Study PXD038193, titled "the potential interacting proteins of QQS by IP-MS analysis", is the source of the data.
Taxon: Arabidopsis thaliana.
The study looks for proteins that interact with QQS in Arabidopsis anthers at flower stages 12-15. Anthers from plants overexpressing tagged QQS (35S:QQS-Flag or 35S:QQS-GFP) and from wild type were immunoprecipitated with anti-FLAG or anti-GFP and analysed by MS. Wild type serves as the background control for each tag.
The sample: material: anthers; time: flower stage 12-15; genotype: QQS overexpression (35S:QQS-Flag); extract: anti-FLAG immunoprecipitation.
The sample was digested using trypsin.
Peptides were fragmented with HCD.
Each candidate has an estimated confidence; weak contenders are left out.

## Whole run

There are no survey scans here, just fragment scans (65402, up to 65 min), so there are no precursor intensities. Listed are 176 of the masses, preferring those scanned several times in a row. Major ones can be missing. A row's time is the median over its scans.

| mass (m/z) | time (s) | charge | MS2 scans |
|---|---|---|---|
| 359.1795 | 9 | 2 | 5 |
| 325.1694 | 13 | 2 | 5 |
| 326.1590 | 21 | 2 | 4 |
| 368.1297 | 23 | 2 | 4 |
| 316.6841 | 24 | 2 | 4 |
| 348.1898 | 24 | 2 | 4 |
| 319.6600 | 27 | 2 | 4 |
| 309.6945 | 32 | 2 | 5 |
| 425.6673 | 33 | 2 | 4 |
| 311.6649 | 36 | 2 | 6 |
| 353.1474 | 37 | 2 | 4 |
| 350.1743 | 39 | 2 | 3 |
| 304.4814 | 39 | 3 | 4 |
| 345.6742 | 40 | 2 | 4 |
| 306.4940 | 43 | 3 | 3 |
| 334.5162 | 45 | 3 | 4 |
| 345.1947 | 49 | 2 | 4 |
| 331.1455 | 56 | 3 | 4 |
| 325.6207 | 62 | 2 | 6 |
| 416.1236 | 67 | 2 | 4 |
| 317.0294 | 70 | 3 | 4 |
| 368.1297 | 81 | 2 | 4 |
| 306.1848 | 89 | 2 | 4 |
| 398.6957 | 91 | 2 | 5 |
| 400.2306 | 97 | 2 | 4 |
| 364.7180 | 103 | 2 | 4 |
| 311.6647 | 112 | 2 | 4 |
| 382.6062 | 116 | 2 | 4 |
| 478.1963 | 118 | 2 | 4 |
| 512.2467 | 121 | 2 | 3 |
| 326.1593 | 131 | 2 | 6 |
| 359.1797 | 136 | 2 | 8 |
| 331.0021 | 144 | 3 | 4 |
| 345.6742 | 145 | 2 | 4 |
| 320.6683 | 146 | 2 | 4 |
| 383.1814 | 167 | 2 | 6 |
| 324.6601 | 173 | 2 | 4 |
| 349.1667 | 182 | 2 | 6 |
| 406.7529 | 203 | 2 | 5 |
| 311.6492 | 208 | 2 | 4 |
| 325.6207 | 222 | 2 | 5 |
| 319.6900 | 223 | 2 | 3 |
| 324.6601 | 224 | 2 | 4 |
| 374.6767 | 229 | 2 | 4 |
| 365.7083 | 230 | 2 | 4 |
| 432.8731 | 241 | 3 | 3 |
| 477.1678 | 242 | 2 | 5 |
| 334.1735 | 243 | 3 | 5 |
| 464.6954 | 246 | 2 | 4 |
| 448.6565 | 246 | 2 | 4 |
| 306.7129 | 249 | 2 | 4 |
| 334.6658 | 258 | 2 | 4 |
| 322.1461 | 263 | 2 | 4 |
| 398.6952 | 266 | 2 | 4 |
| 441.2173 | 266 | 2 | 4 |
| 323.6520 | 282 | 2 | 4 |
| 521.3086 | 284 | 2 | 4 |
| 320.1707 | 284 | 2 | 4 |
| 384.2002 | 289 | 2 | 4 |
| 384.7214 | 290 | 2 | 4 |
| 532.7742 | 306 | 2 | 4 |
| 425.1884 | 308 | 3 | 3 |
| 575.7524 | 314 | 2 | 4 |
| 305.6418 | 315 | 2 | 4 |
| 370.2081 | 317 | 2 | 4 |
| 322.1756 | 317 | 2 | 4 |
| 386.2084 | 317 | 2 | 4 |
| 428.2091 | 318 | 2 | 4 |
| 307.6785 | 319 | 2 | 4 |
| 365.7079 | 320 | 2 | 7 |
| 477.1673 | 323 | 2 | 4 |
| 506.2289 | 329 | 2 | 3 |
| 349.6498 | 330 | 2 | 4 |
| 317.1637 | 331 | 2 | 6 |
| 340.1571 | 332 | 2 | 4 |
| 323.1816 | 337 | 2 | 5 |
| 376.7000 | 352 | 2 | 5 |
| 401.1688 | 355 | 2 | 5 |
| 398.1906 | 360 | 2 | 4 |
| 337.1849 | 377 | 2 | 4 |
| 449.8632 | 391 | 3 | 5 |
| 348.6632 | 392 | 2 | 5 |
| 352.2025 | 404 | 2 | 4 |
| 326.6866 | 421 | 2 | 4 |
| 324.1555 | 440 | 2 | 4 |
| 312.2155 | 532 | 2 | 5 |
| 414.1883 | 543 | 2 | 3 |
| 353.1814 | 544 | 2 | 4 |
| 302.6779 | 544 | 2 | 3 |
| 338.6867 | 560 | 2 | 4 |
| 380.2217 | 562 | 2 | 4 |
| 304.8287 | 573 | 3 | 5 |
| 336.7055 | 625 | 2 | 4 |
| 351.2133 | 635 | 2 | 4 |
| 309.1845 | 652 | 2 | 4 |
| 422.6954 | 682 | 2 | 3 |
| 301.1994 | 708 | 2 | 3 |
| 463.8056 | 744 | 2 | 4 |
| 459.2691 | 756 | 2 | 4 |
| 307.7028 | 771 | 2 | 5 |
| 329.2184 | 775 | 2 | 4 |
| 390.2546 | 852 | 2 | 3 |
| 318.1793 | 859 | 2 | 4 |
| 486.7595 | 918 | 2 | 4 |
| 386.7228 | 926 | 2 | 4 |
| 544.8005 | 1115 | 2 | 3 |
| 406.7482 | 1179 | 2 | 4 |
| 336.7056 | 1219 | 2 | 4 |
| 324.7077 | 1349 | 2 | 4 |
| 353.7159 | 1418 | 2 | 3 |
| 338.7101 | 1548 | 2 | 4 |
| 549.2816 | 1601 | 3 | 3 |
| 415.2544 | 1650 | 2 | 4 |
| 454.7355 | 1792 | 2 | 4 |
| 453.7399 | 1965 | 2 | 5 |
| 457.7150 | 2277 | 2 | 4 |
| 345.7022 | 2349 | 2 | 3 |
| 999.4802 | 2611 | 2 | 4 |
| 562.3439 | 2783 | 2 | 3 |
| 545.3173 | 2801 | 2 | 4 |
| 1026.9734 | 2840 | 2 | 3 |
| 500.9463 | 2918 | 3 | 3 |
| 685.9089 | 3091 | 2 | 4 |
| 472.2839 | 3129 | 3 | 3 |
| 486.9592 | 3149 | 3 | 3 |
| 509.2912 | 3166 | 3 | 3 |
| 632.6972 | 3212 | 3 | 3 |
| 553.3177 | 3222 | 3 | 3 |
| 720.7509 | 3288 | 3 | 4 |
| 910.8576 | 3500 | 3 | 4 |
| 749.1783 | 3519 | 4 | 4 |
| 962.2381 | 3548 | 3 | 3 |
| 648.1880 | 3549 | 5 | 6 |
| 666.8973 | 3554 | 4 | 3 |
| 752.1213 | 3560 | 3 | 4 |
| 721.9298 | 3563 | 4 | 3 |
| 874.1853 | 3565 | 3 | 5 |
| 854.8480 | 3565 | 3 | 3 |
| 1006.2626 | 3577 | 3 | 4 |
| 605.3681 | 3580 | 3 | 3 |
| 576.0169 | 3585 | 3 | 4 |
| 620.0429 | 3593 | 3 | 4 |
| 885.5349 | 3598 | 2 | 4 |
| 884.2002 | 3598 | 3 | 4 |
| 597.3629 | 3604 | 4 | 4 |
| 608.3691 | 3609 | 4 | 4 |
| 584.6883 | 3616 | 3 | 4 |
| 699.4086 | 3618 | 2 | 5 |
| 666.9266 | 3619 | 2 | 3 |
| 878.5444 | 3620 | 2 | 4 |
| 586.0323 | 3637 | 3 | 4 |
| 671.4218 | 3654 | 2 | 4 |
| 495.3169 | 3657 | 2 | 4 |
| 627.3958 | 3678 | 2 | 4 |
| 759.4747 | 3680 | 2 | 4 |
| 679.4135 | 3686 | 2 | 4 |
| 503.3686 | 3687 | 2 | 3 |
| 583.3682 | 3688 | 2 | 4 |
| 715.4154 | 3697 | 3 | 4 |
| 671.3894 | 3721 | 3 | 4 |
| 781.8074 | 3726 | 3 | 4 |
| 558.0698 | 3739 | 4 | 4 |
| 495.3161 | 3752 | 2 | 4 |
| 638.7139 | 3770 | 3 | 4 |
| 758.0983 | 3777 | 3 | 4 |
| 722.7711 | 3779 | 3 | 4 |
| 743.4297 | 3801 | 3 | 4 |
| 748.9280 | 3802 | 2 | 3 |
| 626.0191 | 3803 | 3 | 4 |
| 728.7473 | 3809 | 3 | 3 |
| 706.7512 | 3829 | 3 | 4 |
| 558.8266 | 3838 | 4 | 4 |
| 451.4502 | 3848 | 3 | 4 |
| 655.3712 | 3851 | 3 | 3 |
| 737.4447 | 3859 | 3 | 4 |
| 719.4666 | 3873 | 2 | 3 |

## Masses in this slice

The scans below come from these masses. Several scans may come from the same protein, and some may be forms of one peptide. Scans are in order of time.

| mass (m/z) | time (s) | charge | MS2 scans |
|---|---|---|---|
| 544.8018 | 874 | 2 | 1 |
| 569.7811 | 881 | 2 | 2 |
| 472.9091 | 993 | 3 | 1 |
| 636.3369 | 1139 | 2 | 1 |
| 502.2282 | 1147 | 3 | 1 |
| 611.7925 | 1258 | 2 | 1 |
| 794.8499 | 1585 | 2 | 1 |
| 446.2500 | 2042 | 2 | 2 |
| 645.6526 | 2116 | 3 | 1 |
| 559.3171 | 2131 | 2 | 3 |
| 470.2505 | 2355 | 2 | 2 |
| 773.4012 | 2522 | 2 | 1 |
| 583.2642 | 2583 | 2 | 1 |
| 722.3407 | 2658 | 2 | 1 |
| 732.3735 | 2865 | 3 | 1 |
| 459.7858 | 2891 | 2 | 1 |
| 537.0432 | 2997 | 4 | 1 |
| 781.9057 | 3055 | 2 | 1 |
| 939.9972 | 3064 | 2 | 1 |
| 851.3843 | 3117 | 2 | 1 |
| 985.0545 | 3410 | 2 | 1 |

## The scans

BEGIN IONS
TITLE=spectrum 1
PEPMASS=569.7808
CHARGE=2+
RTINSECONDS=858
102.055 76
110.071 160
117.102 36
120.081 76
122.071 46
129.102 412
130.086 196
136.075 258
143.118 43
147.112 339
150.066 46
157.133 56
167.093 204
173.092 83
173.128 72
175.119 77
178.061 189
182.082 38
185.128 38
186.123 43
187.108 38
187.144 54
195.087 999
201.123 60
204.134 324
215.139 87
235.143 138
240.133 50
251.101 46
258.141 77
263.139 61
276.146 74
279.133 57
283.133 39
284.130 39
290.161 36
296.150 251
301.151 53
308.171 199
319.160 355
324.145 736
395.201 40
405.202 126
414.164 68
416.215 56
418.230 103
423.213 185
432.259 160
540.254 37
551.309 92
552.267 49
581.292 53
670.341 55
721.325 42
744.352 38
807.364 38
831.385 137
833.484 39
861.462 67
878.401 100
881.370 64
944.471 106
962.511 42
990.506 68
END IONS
Assignments:
immonium H	110.071
y(1)-H2O	129.102
y(1)-NH3	130.086
immonium Y	136.075
y(1)	147.112
a(2)	167.093
IS-CO internal	173.128
y(2)-H2O	186.123
y(2)-NH3	187.108
b(2)	195.087
IS internal	201.123
y(2)	204.134
YV-CO internal	235.143
SY internal	251.101
YV internal	263.139
b(3)-H2O	290.161
y(3)-H2O	301.151
b(3)	308.171
y(3)	319.160
b(4)	395.201
SYY internal	414.164
y(4)	418.230
b(5)-H2O	540.254
y(5)	581.292
b(6)	721.325
y(6)	744.352
y(7)	831.385
y(8)	944.471
Call: GHISYYVN[Deamidated]GK
How sure: 99%
Source protein: Hydroxyacylglutathione hydrolase cytoplasmic (GLX2-2, O24496)

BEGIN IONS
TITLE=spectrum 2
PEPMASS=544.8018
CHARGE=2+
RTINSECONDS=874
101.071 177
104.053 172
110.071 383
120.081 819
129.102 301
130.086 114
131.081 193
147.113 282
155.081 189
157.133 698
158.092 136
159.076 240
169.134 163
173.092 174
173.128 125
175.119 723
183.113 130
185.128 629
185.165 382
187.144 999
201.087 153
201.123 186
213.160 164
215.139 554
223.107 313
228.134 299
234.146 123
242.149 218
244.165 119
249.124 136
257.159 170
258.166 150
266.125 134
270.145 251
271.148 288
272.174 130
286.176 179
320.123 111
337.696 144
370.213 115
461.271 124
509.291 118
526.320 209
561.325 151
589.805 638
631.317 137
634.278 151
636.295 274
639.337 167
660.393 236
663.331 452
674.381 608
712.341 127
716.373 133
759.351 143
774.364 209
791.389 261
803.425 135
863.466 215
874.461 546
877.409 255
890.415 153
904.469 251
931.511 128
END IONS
Assignments:
immonium Q	101.071
y(1)-H2O	129.102
y(1)-NH3	130.086
y(1)	147.113
a(2)	157.133
b(2)	185.128
y(2)	234.146
y(4)	461.271
y(6)	663.331
y(7)-NH3	774.364
y(7)	791.389
y(8)	904.469
Call: ALLQSDVQSK
How sure: 99%
Source protein: 3'(2'),5'-bisphosphate nucleotidase 1 (SAL1, Q42546)

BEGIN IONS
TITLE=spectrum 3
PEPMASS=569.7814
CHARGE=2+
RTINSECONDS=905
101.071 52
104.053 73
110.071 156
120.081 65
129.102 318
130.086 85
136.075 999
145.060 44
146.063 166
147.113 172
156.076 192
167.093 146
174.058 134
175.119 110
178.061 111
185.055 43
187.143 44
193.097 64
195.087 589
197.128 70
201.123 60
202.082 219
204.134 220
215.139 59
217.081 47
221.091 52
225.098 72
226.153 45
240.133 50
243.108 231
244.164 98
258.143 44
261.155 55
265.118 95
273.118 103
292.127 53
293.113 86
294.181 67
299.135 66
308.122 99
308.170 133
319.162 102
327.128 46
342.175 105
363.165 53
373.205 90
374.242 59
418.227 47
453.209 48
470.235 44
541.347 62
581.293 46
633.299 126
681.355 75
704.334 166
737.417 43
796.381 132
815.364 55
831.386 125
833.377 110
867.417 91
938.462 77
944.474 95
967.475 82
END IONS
The same precursor as scan 1. Shared peaks include that scan's b(3), y(1), y(2), y(3), y(4), y(5), y(7) and y(8).
Assignments:
immonium H	110.071
y(1)-H2O	129.102
y(1)-NH3	130.086
immonium Y	136.075
y(1)	147.113
a(2)	167.093
b(2)	195.087
y(2)	204.134
b(3)	308.170
y(3)	319.162
y(4)	418.227
y(5)	581.293
y(7)	831.386
y(8)	944.474
Call: GHISYYVN[Deamidated]GK
How sure: 99%
Source protein: Hydroxyacylglutathione hydrolase cytoplasmic (GLX2-2, O24496)

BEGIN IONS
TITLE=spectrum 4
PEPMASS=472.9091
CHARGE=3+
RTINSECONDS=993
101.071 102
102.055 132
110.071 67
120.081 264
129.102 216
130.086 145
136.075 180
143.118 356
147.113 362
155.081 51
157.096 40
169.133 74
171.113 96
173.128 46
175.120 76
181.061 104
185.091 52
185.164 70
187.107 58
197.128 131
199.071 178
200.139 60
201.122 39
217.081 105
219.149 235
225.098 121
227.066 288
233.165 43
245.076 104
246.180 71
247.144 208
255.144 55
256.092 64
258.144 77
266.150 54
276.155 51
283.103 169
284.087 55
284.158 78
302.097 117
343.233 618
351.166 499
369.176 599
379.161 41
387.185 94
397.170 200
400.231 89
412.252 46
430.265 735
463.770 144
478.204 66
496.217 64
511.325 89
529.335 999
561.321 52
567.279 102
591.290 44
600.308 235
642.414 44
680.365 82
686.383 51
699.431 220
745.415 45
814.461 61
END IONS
Assignments:
immonium Q	101.071
immonium E	102.055
immonium H	110.071
y(1)-H2O	129.102
y(1)-NH3	130.086
immonium Y	136.075
y(1)	147.113
b(2)	225.098
y(2)-H2O	258.144
y(2)	276.155
b(7)++	369.176
y(3)-NH3	387.185
b(5)-H2O	478.204
b(5)	496.217
y(4)	567.279
b(6)-H2O	591.290
y(5)	680.365
Call: SHPSSLQIYQEK
How sure: 99%
Source protein: 2-oxoglutarate dehydrogenase, mitochondrial (AT9943_LOCUS23167, A0A7G2FPY4)
Probably mixed in: EDGIVSPVK/2 at m/z 472.26, with b(2) 245.076, y(2) 246.180, b(3) 302.097, y(3) 343.233, y(4) 430.265, y(5) 529.335, y(6) 642.414, y(8) 814.461

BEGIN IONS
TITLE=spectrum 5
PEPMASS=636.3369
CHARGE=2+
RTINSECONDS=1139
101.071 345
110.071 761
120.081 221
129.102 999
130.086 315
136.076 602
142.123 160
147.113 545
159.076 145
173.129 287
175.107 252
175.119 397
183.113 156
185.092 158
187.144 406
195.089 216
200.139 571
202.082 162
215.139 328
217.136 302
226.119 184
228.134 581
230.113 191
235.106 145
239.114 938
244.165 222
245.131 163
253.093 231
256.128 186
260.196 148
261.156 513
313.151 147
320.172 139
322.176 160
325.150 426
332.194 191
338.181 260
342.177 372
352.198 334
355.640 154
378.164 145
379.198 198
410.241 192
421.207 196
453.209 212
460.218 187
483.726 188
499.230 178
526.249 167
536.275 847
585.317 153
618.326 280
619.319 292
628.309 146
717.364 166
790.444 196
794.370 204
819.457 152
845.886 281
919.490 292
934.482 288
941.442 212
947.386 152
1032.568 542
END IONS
Assignments:
immonium H	110.071
y(1)-H2O	129.102
y(1)-NH3	130.086
y(1)	147.113
a(2)	173.129
b(2)-H2O	183.113
y(2)	261.156
b(3)-H2O	320.172
y(3)	332.194
b(3)	338.181
b(4)	453.209
y(10)++	536.275
y(8)	819.457
y(9)	934.482
Call: SLHDLSSSIANK
How sure: 99%
Source protein: 3'(2'),5'-bisphosphate nucleotidase 1 (SAL1, Q42546)

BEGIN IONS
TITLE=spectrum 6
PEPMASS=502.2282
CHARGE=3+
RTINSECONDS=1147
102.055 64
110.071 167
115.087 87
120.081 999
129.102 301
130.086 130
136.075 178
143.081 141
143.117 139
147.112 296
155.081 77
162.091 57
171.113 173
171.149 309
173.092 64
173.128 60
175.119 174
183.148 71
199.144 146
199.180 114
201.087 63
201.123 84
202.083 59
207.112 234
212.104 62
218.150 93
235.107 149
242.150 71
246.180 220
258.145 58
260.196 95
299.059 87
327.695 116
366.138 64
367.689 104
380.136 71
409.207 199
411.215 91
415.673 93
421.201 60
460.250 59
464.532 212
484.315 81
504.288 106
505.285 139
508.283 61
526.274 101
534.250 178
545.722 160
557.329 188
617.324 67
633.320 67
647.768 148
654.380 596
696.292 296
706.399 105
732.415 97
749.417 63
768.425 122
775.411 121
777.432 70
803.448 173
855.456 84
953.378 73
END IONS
Assignments:
immonium E	102.055
immonium H	110.071
immonium F	120.081
y(1)-H2O	129.102
y(1)-NH3	130.086
y(1)	147.112
a(2)	183.148
GSG internal	202.083
y(2)-H2O	258.145
y(13)+++	464.532
y(6)	534.250
y(10)++	545.722
y(7)	633.320
y(12)++	647.768
y(13)++	696.292
y(9)	953.378
Call: LPGFHC[Carbamidomethyl]C[Carbamidomethyl]VGSGGEK
How sure: 99%
Source protein: Monodehydroascorbate reductase 1, peroxisomal (MDAR1, Q9LFA3)

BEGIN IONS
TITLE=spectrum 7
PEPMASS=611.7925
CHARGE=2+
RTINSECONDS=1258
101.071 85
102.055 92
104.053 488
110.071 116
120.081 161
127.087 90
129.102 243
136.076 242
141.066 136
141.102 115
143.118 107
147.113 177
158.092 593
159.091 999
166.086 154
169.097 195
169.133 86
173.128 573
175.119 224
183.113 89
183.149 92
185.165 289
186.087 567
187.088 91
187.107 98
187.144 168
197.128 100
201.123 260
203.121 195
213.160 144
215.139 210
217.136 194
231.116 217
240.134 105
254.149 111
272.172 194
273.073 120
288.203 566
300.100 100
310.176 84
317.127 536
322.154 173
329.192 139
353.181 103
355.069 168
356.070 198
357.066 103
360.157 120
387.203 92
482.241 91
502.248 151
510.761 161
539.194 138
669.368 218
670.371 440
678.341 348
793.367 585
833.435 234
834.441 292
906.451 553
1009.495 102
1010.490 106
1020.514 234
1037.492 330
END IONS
Assignments:
immonium M	104.053
a(2)	158.092
y(1)	175.119
b(2)	186.087
b(2) isotope	187.088
y(2)	288.203
b(3)-NH3	300.100
b(3)	317.127
MLD internal	360.157
y(6)	678.341
y(7)	793.367
y(8)	906.451
y(9)	1037.492
Call: NAMLDSSTDLR
How sure: 99%
Source protein: CYP706A3 (AXX17_At5g42870, A0A178UEH9)

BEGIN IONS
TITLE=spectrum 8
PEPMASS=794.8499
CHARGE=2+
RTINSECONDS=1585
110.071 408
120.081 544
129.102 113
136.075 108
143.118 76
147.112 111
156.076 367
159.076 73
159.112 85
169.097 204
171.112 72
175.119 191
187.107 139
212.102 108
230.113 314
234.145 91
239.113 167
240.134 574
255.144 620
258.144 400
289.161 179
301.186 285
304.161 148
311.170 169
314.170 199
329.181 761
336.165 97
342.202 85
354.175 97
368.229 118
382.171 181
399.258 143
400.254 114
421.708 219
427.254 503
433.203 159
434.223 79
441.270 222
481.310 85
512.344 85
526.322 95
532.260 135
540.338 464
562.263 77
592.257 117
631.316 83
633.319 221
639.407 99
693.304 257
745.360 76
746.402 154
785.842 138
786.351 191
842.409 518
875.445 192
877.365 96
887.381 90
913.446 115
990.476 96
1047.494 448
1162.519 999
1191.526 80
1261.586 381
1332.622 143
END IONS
Assignments:
immonium H	110.071
immonium F	120.081
y(1)-H2O	129.102
immonium Y	136.075
y(1)	147.112
b(2)	239.113
y(2)-H2O	258.144
y(3)-H2O	329.181
y(4)	434.223
y(6)-NH3	693.304
prec-H2O++	785.842
prec-NH3++	786.351
Call: HTTDNYFFESAEK
How sure: 90%
Source protein: Phytanoyl-CoA dioxygenase (PAHX, Q9ZVF6)

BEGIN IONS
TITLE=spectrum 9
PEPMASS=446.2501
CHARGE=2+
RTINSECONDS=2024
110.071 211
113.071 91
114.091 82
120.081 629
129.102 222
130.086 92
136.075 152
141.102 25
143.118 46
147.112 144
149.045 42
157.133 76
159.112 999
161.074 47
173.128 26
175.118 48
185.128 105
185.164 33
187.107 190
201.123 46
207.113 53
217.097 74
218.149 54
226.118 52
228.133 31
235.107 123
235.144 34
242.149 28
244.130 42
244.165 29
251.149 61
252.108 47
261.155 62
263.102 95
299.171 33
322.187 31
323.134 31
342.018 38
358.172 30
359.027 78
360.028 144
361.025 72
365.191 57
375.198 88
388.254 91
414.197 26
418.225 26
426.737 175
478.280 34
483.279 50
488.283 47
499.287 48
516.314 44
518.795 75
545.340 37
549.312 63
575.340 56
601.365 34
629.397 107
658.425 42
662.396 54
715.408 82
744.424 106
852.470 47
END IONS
Assignments:
immonium F	120.081
y(1)-H2O	129.102
y(1)-NH3	130.086
y(1)	147.112
y(2)-NH3	201.123
y(2)	218.149
a(2)	235.107
GLA internal	242.149
b(2)	263.102
LQG internal	299.171
b(3)-H2O	358.172
y(4)	388.254
DLQG internal	414.197
y(5)-NH3	499.287
y(5)	516.314
y(6)	629.397
y(7)	744.424
Call: FDLQGLAK
How sure: 99%
Source protein: CYP706A3 (AXX17_At5g42870, A0A178UEH9)
Probably mixed in: SVIALHNLINNK/3 at m/z 445.93, with b(2) 187.107, y(2) 261.155, y(3) 375.198, y(4) 488.283, y(5) 601.365, y(6) 715.408, y(7) 852.470

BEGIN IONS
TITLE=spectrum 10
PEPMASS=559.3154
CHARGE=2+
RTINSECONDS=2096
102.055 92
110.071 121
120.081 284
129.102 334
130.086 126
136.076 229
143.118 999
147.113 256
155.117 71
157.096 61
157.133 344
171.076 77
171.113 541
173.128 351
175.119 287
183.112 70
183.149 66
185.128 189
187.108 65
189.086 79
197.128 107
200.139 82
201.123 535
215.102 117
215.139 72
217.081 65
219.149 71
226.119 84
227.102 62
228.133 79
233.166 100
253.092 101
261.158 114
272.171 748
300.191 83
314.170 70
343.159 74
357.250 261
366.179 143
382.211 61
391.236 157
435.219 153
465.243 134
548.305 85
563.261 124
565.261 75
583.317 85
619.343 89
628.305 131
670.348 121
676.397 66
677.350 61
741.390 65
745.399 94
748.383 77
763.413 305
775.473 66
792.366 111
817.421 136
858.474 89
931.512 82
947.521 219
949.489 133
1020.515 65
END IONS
Assignments:
immonium F	120.081
y(1)-H2O	129.102
y(1)-NH3	130.086
a(2)	143.118
y(1)	147.113
b(2)	171.113
a(3)	200.139
b(3)	228.133
b(4)	343.159
y(3)	357.250
y(6)	676.397
y(7)	775.473
y(9)	947.521
Call: AVGDVATFPLK
How sure: 99%
Source protein: Monodehydroascorbate reductase 1, peroxisomal (MDAR1, Q9LFA3)

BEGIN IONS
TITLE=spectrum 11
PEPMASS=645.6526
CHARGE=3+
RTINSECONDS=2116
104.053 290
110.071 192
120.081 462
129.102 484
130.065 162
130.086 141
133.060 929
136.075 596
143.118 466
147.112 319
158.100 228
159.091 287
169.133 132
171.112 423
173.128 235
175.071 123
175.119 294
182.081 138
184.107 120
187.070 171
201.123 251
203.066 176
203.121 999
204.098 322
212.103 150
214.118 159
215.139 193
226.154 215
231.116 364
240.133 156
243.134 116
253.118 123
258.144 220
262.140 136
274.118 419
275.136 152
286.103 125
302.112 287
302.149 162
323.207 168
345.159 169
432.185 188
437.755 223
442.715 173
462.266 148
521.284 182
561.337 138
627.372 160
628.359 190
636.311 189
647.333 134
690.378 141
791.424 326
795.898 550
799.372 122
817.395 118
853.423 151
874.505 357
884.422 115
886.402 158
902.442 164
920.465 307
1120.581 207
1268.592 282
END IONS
Assignments:
immonium M	104.053
immonium F	120.081
immonium Y	136.075
y(1)	175.119
a(2)	203.121
b(2)	231.116
PPK internal	323.207
b(3)	345.159
y(4)	521.284
y(5)	636.311
y(14)++	795.898
y(6)	799.372
y(7)	886.402
y(11)	1268.592
Call: MVNPPKPGDISYDQFAR
How sure: 99%
Source protein: Glutamate--glyoxylate aminotransferase 1 (GGAT1, Q9LR30)

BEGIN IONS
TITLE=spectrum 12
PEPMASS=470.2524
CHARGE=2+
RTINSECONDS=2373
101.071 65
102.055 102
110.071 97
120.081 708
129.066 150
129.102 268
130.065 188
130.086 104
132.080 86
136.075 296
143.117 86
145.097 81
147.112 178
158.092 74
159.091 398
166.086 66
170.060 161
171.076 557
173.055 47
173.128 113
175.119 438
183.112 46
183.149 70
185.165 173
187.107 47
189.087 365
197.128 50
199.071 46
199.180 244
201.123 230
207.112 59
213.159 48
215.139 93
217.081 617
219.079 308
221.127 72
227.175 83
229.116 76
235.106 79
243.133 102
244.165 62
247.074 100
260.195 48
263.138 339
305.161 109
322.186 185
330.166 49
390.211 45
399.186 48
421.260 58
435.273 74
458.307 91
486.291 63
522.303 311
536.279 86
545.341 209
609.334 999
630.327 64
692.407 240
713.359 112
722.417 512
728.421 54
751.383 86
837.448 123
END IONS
Assignments:
immonium F	120.081
y(1)-NH3	158.092
IS-CO internal	173.128
y(1)	175.119
IS-H2O internal	183.112
a(2)	189.087
b(2)-H2O	199.071
IS internal	201.123
b(2)	217.081
DI internal	229.116
y(2)-NH3	305.161
y(2)	322.186
b(3)	330.166
b(4)-H2O	399.186
y(3)	435.273
y(4)	522.303
y(5)	609.334
y(6)	722.417
y(7)	837.448
Call: TDISSLFR picked at isotope +1
How sure: 99%
Source protein: CYP706A3 (AXX17_At5g42870, A0A178UEH9)

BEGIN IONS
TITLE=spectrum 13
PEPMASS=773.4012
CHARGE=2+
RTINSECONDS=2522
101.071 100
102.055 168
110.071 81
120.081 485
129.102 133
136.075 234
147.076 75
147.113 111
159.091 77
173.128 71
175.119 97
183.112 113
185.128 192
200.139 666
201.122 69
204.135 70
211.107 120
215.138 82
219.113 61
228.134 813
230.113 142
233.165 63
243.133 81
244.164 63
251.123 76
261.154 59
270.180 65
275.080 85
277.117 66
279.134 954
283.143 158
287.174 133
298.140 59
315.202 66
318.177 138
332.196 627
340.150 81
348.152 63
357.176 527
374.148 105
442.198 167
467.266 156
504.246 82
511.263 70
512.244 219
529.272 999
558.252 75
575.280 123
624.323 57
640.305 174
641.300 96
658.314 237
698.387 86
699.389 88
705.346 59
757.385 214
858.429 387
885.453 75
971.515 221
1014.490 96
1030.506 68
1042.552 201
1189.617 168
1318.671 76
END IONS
Assignments:
immonium E	102.055
immonium F	120.081
y(1)-H2O	129.102
y(1)	147.113
TV-CO internal	173.128
TV-H2O internal	183.112
AL internal	185.128
a(2)	200.139
TV internal	201.122
y(2)	204.135
b(2)-NH3	211.107
LT internal	215.138
FA internal	219.113
b(2)	228.134
LE internal	243.133
EF internal	277.117
y(3)	318.177
FAL internal	332.196
b(3)-NH3	340.150
EFA internal	348.152
b(3)	357.176
b(4)	504.246
y(5)-NH3	512.244
y(5)	529.272
b(5)-NH3	558.252
b(5)	575.280
y(6)-H2O	640.305
y(6)	658.314
y(7)	757.385
y(8)	858.429
y(9)	971.515
y(10)	1042.552
y(11)	1189.617
y(12)	1318.671
Call: NLEFALTVEPNNGK
How sure: 99%
Source protein: Hydroxyacylglutathione hydrolase cytoplasmic (GLX2-2, O24496)

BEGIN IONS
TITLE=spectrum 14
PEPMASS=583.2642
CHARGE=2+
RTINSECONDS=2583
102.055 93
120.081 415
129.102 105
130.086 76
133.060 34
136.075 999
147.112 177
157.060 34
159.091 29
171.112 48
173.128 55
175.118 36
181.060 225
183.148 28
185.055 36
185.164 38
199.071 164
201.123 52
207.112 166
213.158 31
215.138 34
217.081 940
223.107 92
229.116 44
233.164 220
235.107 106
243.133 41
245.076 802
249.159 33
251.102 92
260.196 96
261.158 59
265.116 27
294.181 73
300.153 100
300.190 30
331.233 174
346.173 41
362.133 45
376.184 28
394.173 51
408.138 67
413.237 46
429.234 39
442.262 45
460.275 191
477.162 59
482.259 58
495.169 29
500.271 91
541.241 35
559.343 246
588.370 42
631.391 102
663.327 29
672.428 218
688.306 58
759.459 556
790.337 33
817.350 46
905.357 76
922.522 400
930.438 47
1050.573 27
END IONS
Assignments:
immonium F	120.081
y(1)-H2O	129.102
y(1)-NH3	130.086
immonium Y	136.075
y(1)	147.112
a(2)	233.164
b(2)	261.158
y(2)	294.181
b(3)	376.184
y(6)	790.337
y(7)	905.357
Call: FLDMSYDFK
How sure: 98%
Source protein: CYP706A3 (AXX17_At5g42870, A0A178UEH9)
Probably mixed in: AYLEFFC[Carbamidomethyl]SK/2 at m/z 582.77, with b(2) 235.107, y(3) 394.173, y(4) 541.241, y(5) 688.306, y(6) 817.350, y(7) 930.438

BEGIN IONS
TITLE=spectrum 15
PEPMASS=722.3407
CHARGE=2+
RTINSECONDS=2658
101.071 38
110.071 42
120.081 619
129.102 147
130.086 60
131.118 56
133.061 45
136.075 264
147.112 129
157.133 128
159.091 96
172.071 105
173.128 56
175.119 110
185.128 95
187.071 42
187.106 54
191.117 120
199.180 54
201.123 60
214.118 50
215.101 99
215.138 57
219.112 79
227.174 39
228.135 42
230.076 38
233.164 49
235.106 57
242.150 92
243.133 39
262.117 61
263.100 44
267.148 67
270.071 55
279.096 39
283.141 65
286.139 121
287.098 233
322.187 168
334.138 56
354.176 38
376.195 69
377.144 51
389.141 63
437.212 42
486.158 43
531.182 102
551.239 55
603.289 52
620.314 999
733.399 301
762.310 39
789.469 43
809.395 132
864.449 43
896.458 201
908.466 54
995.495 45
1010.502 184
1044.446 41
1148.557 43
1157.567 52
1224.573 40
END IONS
Assignments:
immonium F	120.081
immonium Y	136.075
b(2)	172.071
y(1)	175.119
ND internal	230.076
DF-CO internal	235.106
FN internal	262.117
DF internal	263.100
b(3)-NH3	270.071
b(3)	287.098
y(4)	376.195
NDF internal	377.144
b(5)-NH3	531.182
y(6)-NH3	603.289
y(6)	620.314
y(7)	733.399
y(8)	896.458
y(9)	1010.502
y(10)	1157.567
Call: GNDFNYLPFGSGR
How sure: 90%
Source protein: CYP706A3 (AXX17_At5g42870, A0A178UEH9)

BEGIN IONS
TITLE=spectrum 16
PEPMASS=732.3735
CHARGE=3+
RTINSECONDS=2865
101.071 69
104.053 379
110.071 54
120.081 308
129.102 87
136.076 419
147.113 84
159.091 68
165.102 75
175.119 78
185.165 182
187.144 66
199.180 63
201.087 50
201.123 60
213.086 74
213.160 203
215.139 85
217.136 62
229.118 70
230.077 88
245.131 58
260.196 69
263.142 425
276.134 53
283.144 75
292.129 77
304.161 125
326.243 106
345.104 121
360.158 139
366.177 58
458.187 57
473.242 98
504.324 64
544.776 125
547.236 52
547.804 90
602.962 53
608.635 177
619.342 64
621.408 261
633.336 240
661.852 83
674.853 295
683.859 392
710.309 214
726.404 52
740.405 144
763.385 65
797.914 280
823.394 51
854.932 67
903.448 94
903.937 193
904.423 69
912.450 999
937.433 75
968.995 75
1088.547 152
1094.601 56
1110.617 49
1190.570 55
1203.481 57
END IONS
Assignments:
immonium Q	101.071
immonium Y	136.076
y(1)	175.119
a(2)	185.165
b(2)	213.160
y(2)	304.161
b(3)	326.243
y(5)	710.309
y(6)	823.394
y(7)	937.433
Call: LVLLGDEVYQQNIYQDER
How sure: 90%
Source protein: Glutamate--glyoxylate aminotransferase 1 (GGAT1, Q9LR30) (or a close relative)

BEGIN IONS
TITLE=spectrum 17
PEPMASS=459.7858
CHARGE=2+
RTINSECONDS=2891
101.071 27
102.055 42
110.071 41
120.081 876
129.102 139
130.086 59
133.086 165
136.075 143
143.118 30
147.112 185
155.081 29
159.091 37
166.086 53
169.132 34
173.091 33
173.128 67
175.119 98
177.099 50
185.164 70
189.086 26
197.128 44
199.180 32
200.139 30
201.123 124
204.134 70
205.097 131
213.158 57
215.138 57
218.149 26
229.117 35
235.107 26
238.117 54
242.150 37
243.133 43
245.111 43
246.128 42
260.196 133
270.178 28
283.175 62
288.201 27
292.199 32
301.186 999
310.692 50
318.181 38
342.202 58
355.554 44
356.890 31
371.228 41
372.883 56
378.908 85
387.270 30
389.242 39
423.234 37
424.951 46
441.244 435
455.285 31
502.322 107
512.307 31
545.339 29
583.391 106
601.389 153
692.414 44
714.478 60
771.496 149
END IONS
Assignments:
immonium E	102.055
immonium F	120.081
y(1)-H2O	129.102
y(1)-NH3	130.086
y(1)	147.112
b(2)	205.097
y(2)	260.196
GIV internal	270.178
b(3)	318.181
VLE internal	342.202
y(3)-H2O	371.228
y(3)	389.242
IVLE internal	455.285
y(4)	502.322
y(5)	601.389
y(6)	714.478
y(7)	771.496
Call: FGIVLELK
How sure: 99%
Source protein: CYP706A3 (AXX17_At5g42870, A0A178UEH9)

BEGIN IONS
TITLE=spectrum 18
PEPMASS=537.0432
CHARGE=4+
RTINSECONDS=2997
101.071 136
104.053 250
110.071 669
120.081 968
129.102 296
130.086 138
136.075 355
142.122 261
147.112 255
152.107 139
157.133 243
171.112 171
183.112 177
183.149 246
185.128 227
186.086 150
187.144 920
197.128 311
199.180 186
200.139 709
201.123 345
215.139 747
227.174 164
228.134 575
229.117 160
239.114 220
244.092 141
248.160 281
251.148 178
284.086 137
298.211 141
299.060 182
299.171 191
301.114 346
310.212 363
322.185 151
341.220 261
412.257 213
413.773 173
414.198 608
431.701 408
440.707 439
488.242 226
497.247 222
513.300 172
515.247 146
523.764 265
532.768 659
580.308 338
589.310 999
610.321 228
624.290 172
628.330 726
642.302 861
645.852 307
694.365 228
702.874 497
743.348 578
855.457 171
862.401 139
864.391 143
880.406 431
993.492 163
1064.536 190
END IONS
Assignments:
immonium Q	101.071
immonium H	110.071
y(1)-H2O	129.102
y(1)-NH3	130.086
y(1)	147.112
LA-CO internal	157.133
LG internal	171.112
LA internal	185.128
GQ internal	186.086
a(2)	187.144
b(2)-H2O	197.128
IL-CO internal	199.180
IN-CO internal	200.139
DI-CO internal	201.123
b(2)	215.139
IL internal	227.174
IN internal	228.134
DI internal	229.117
HT internal	239.114
QD internal	244.092
y(2)	248.160
LH internal	251.148
ILA internal	298.211
LGQ internal	299.171
GQD internal	301.114
b(3)-H2O	310.212
ALH internal	322.185
INI internal	341.220
NILA internal	412.257
LGQD internal	414.198
y(7)-H2O++	431.701
y(7)++	440.707
y(8)-H2O++	488.242
y(8)++	497.247
b(5)	513.300
y(9)-H2O++	523.764
y(9)++	532.768
y(10)-H2O++	580.308
y(10)++	589.310
b(6)-H2O	610.321
y(5)-H2O	624.290
b(6)	628.330
y(5)	642.302
y(11)++	645.852
y(12)-NH3++	694.365
y(12)++	702.874
y(6)	743.348
b(8)	855.457
y(7)-H2O	862.401
y(7)	880.406
y(8)	993.492
y(9)	1064.536
Call: LTLGQDINILALHTPC[Carbamidomethyl]HTK
How sure: 99%
Source protein: Hydroxyacylglutathione hydrolase cytoplasmic (GLX2-2, O24496)

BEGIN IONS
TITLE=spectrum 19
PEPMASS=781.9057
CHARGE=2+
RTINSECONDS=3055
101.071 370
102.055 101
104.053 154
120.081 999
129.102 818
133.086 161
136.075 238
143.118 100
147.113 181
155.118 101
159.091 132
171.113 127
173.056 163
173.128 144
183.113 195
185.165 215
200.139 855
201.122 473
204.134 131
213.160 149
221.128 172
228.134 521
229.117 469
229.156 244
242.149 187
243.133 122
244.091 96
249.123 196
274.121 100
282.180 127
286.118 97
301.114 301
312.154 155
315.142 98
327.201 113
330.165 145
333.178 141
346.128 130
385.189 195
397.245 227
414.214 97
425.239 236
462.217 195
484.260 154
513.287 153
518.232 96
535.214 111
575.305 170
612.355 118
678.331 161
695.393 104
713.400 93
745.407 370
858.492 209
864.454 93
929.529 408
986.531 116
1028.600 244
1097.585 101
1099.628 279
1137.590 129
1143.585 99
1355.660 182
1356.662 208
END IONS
Assignments:
immonium Q	101.071
immonium E	102.055
y(1)-H2O	129.102
immonium Y	136.075
y(1)	147.113
b(2)	173.056
y(2)	204.134
AVA internal	242.149
b(3)	301.114
y(3)	333.178
y(4)	462.217
b(5)	535.214
y(5)	575.305
y(7)	745.407
y(8)	858.492
y(9)	929.529
y(10)	1028.600
y(11)	1099.628
Call: GDQYAVALGLLEEGK
How sure: 99%
Source protein: 3'(2'),5'-bisphosphate nucleotidase 1 (SAL1, Q42546)

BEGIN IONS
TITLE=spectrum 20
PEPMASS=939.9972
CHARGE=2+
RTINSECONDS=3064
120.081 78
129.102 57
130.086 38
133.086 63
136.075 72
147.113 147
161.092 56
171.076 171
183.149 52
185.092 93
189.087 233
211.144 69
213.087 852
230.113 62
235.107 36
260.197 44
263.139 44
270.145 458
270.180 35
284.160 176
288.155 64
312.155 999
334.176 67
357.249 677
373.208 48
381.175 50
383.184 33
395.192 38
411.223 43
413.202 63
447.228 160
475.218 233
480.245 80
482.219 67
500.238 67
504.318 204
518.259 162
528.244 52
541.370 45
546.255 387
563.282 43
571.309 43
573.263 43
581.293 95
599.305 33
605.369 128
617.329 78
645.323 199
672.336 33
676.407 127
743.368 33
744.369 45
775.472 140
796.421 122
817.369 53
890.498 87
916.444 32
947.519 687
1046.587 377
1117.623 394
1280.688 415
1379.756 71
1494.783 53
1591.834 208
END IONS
Relative to scan 10, the neutral mass is about 761.36 Da heavier. The peaks in common include that scan's y(1), y(3), y(6), y(7) and y(9).
Assignments:
immonium F	120.081
y(1)-H2O	129.102
y(1)-NH3	130.086
immonium Y	136.075
y(1)	147.113
a(2)	161.092
b(2)-H2O	171.076
PL-CO internal	183.149
PD-CO internal	185.092
b(2)	189.087
PL internal	211.144
PD internal	213.087
YA internal	235.107
y(2)	260.197
VY internal	263.139
b(3)-H2O	270.145
SVP internal	284.160
b(3)	288.155
VPD internal	312.155
VYA internal	334.176
y(3)	357.249
VPDV internal	411.223
PDVY internal	475.218
b(5)	500.238
y(4)	504.318
PDVYA internal	546.255
a(6)	571.309
b(6)-H2O	581.293
b(6)	599.305
y(5)	605.369
PDVYAV internal	645.323
y(6)	676.407
y(7)	775.472
y(15)++	796.421
y(8)	890.498
y(9)	947.519
y(10)	1046.587
y(11)	1117.623
y(12)	1280.688
y(13)	1379.756
y(14)	1494.783
y(15)	1591.834
Call: TSVPDVYAVGDVATFPLK
How sure: 99%
Source protein: Monodehydroascorbate reductase 1, peroxisomal (MDAR1, Q9LFA3)

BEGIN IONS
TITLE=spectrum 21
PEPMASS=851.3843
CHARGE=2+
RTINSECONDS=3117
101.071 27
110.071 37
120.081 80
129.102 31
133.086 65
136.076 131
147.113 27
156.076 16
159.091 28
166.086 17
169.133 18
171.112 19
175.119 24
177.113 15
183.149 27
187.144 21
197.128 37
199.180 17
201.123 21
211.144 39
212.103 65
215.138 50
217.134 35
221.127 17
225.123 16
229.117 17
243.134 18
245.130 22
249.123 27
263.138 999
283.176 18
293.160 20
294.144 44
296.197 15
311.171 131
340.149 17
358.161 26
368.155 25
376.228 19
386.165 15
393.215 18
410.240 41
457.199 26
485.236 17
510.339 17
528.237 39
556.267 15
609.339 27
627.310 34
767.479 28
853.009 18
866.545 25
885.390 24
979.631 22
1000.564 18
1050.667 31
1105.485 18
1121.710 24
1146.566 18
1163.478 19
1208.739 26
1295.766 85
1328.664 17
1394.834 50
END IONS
Assignments:
immonium F	120.081
immonium Y	136.076
y(1)	166.086
AV internal	171.112
LP-CO internal	183.149
VE-CO internal	201.123
LP internal	211.144
VE internal	229.117
y(2)-H2O	245.130
y(2)	263.138
VEE-H2O internal	340.149
VEE internal	358.161
b(5)-H2O	368.155
y(3)	376.228
b(5)	386.165
b(6)	457.199
b(7)	528.237
b(8)	627.310
b(10)	885.390
b(12)	1163.478
Call: AAEGGAAVEEYDYLPF
How sure: 99%
Source protein: Monodehydroascorbate reductase 1, peroxisomal (MDAR1, Q9LFA3)

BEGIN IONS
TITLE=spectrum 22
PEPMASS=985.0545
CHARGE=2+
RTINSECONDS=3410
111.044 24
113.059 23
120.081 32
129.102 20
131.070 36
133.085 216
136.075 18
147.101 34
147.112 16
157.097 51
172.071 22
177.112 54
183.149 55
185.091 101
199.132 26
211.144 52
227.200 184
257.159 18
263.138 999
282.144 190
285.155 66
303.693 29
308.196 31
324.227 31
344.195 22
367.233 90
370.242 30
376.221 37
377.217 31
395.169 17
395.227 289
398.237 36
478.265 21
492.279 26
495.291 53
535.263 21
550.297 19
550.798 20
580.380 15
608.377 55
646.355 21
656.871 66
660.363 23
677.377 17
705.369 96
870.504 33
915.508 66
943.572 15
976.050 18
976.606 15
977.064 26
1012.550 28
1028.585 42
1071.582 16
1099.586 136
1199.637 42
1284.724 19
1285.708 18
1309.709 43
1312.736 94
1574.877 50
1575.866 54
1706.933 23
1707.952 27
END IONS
Assignments:
immonium F	120.081
a(2)	157.097
GN internal	172.071
PL-CO internal	183.149
b(2)	185.091
PL internal	211.144
y(2)	263.138
b(3)	282.144
IGN internal	285.155
PPL internal	308.196
LPI internal	324.227
a(4)	367.233
y(3)	376.221
b(4)-H2O	377.217
b(4)	395.227
IIGN internal	398.237
b(5)	492.279
PIIGN internal	495.291
PPGPW internal	535.263
PIIGNL internal	608.377
b(7)	646.355
y(6)	660.363
y(8)	870.504
b(11)	1099.586
y(15)	1574.877
b(16)-H2O	1575.866
Call: SPPLPPGPWGLPIIGNLPF
How sure: 99%
Source protein: CYP706A3 (AXX17_At5g42870, A0A178UEH9)

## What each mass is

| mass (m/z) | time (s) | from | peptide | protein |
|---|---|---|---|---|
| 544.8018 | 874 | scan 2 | ALLQSDVQSK | SAL1 |
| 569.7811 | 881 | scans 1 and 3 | GHISYYVN[Deamidated]GK | GLX2-2 |
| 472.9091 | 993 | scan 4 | SHPSSLQIYQEK | 2-oxoglutarate dehydrogenase, mitochondrial (A0A7G2FPY4) |
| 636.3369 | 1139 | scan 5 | SLHDLSSSIANK | SAL1 |
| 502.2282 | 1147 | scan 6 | LPGFHC[Carbamidomethyl]C[Carbamidomethyl]VGSGGEK | MDAR1 |
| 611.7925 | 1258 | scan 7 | NAMLDSSTDLR | CYP706A3 (A0A178UEH9) |
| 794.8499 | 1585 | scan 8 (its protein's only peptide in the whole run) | HTTDNYFFESAEK | PAHX (rests on one peptide) |
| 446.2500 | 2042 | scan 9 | FDLQGLAK | CYP706A3 (A0A178UEH9) |
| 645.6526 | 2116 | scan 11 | MVNPPKPGDISYDQFAR | GGAT1 |
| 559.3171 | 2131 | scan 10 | AVGDVATFPLK | MDAR1 |
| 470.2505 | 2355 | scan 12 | TDISSLFR picked at isotope +1 | CYP706A3 (A0A178UEH9) |
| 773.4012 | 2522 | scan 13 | NLEFALTVEPNNGK | GLX2-2 |
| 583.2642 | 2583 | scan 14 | FLDMSYDFK | CYP706A3 (A0A178UEH9) |
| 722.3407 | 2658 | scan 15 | GNDFNYLPFGSGR | CYP706A3 (A0A178UEH9) |
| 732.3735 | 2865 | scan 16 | LVLLGDEVYQQNIYQDER | GGAT1 (or a close relative) |
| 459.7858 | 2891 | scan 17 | FGIVLELK | CYP706A3 (A0A178UEH9) |
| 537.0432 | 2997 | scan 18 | LTLGQDINILALHTPC[Carbamidomethyl]HTK | GLX2-2 |
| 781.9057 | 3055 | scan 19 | GDQYAVALGLLEEGK | SAL1 |
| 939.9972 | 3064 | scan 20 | TSVPDVYAVGDVATFPLK | MDAR1 |
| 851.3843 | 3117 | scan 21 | AAEGGAAVEEYDYLPF | MDAR1 |
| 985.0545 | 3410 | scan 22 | SPPLPPGPWGLPIIGNLPF | CYP706A3 (A0A178UEH9) |

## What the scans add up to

- Scans 1, 3, 13 and 18: 3 peptides of Hydroxyacylglutathione hydrolase cytoplasmic (GLX2-2, O24496). These scans cover residues 96-124 and 180-193 of its 258 residues.
- Scans 2, 5 and 19: 3 peptides of 3'(2'),5'-bisphosphate nucleotidase 1 (SAL1, Q42546). These scans cover residues 27-36, 145-159 and 236-247 of its 353 residues.
- Scans 6, 10, 20 and 21: 4 peptides of Monodehydroascorbate reductase 1, peroxisomal (MDAR1, Q9LFA3). These scans cover residues 63-76, 287-304 and 331-346 of its 434 residues.
- Scans 7, 9, 12, 14, 15, 17 and 22: 7 peptides of CYP706A3 (AXX17_At5g42870, A0A178UEH9). These scans cover residues 2-9, 43-61, 152-162, 244-251, 433-454 and 494-501 of its 519 residues.
- Scans 11 and 16: 2 peptides of Glutamate--glyoxylate aminotransferase 1 (GGAT1, Q9LR30). These scans cover residues 244-261 and 338-354 of its 481 residues. 1 of the peptides could also come from a close relative.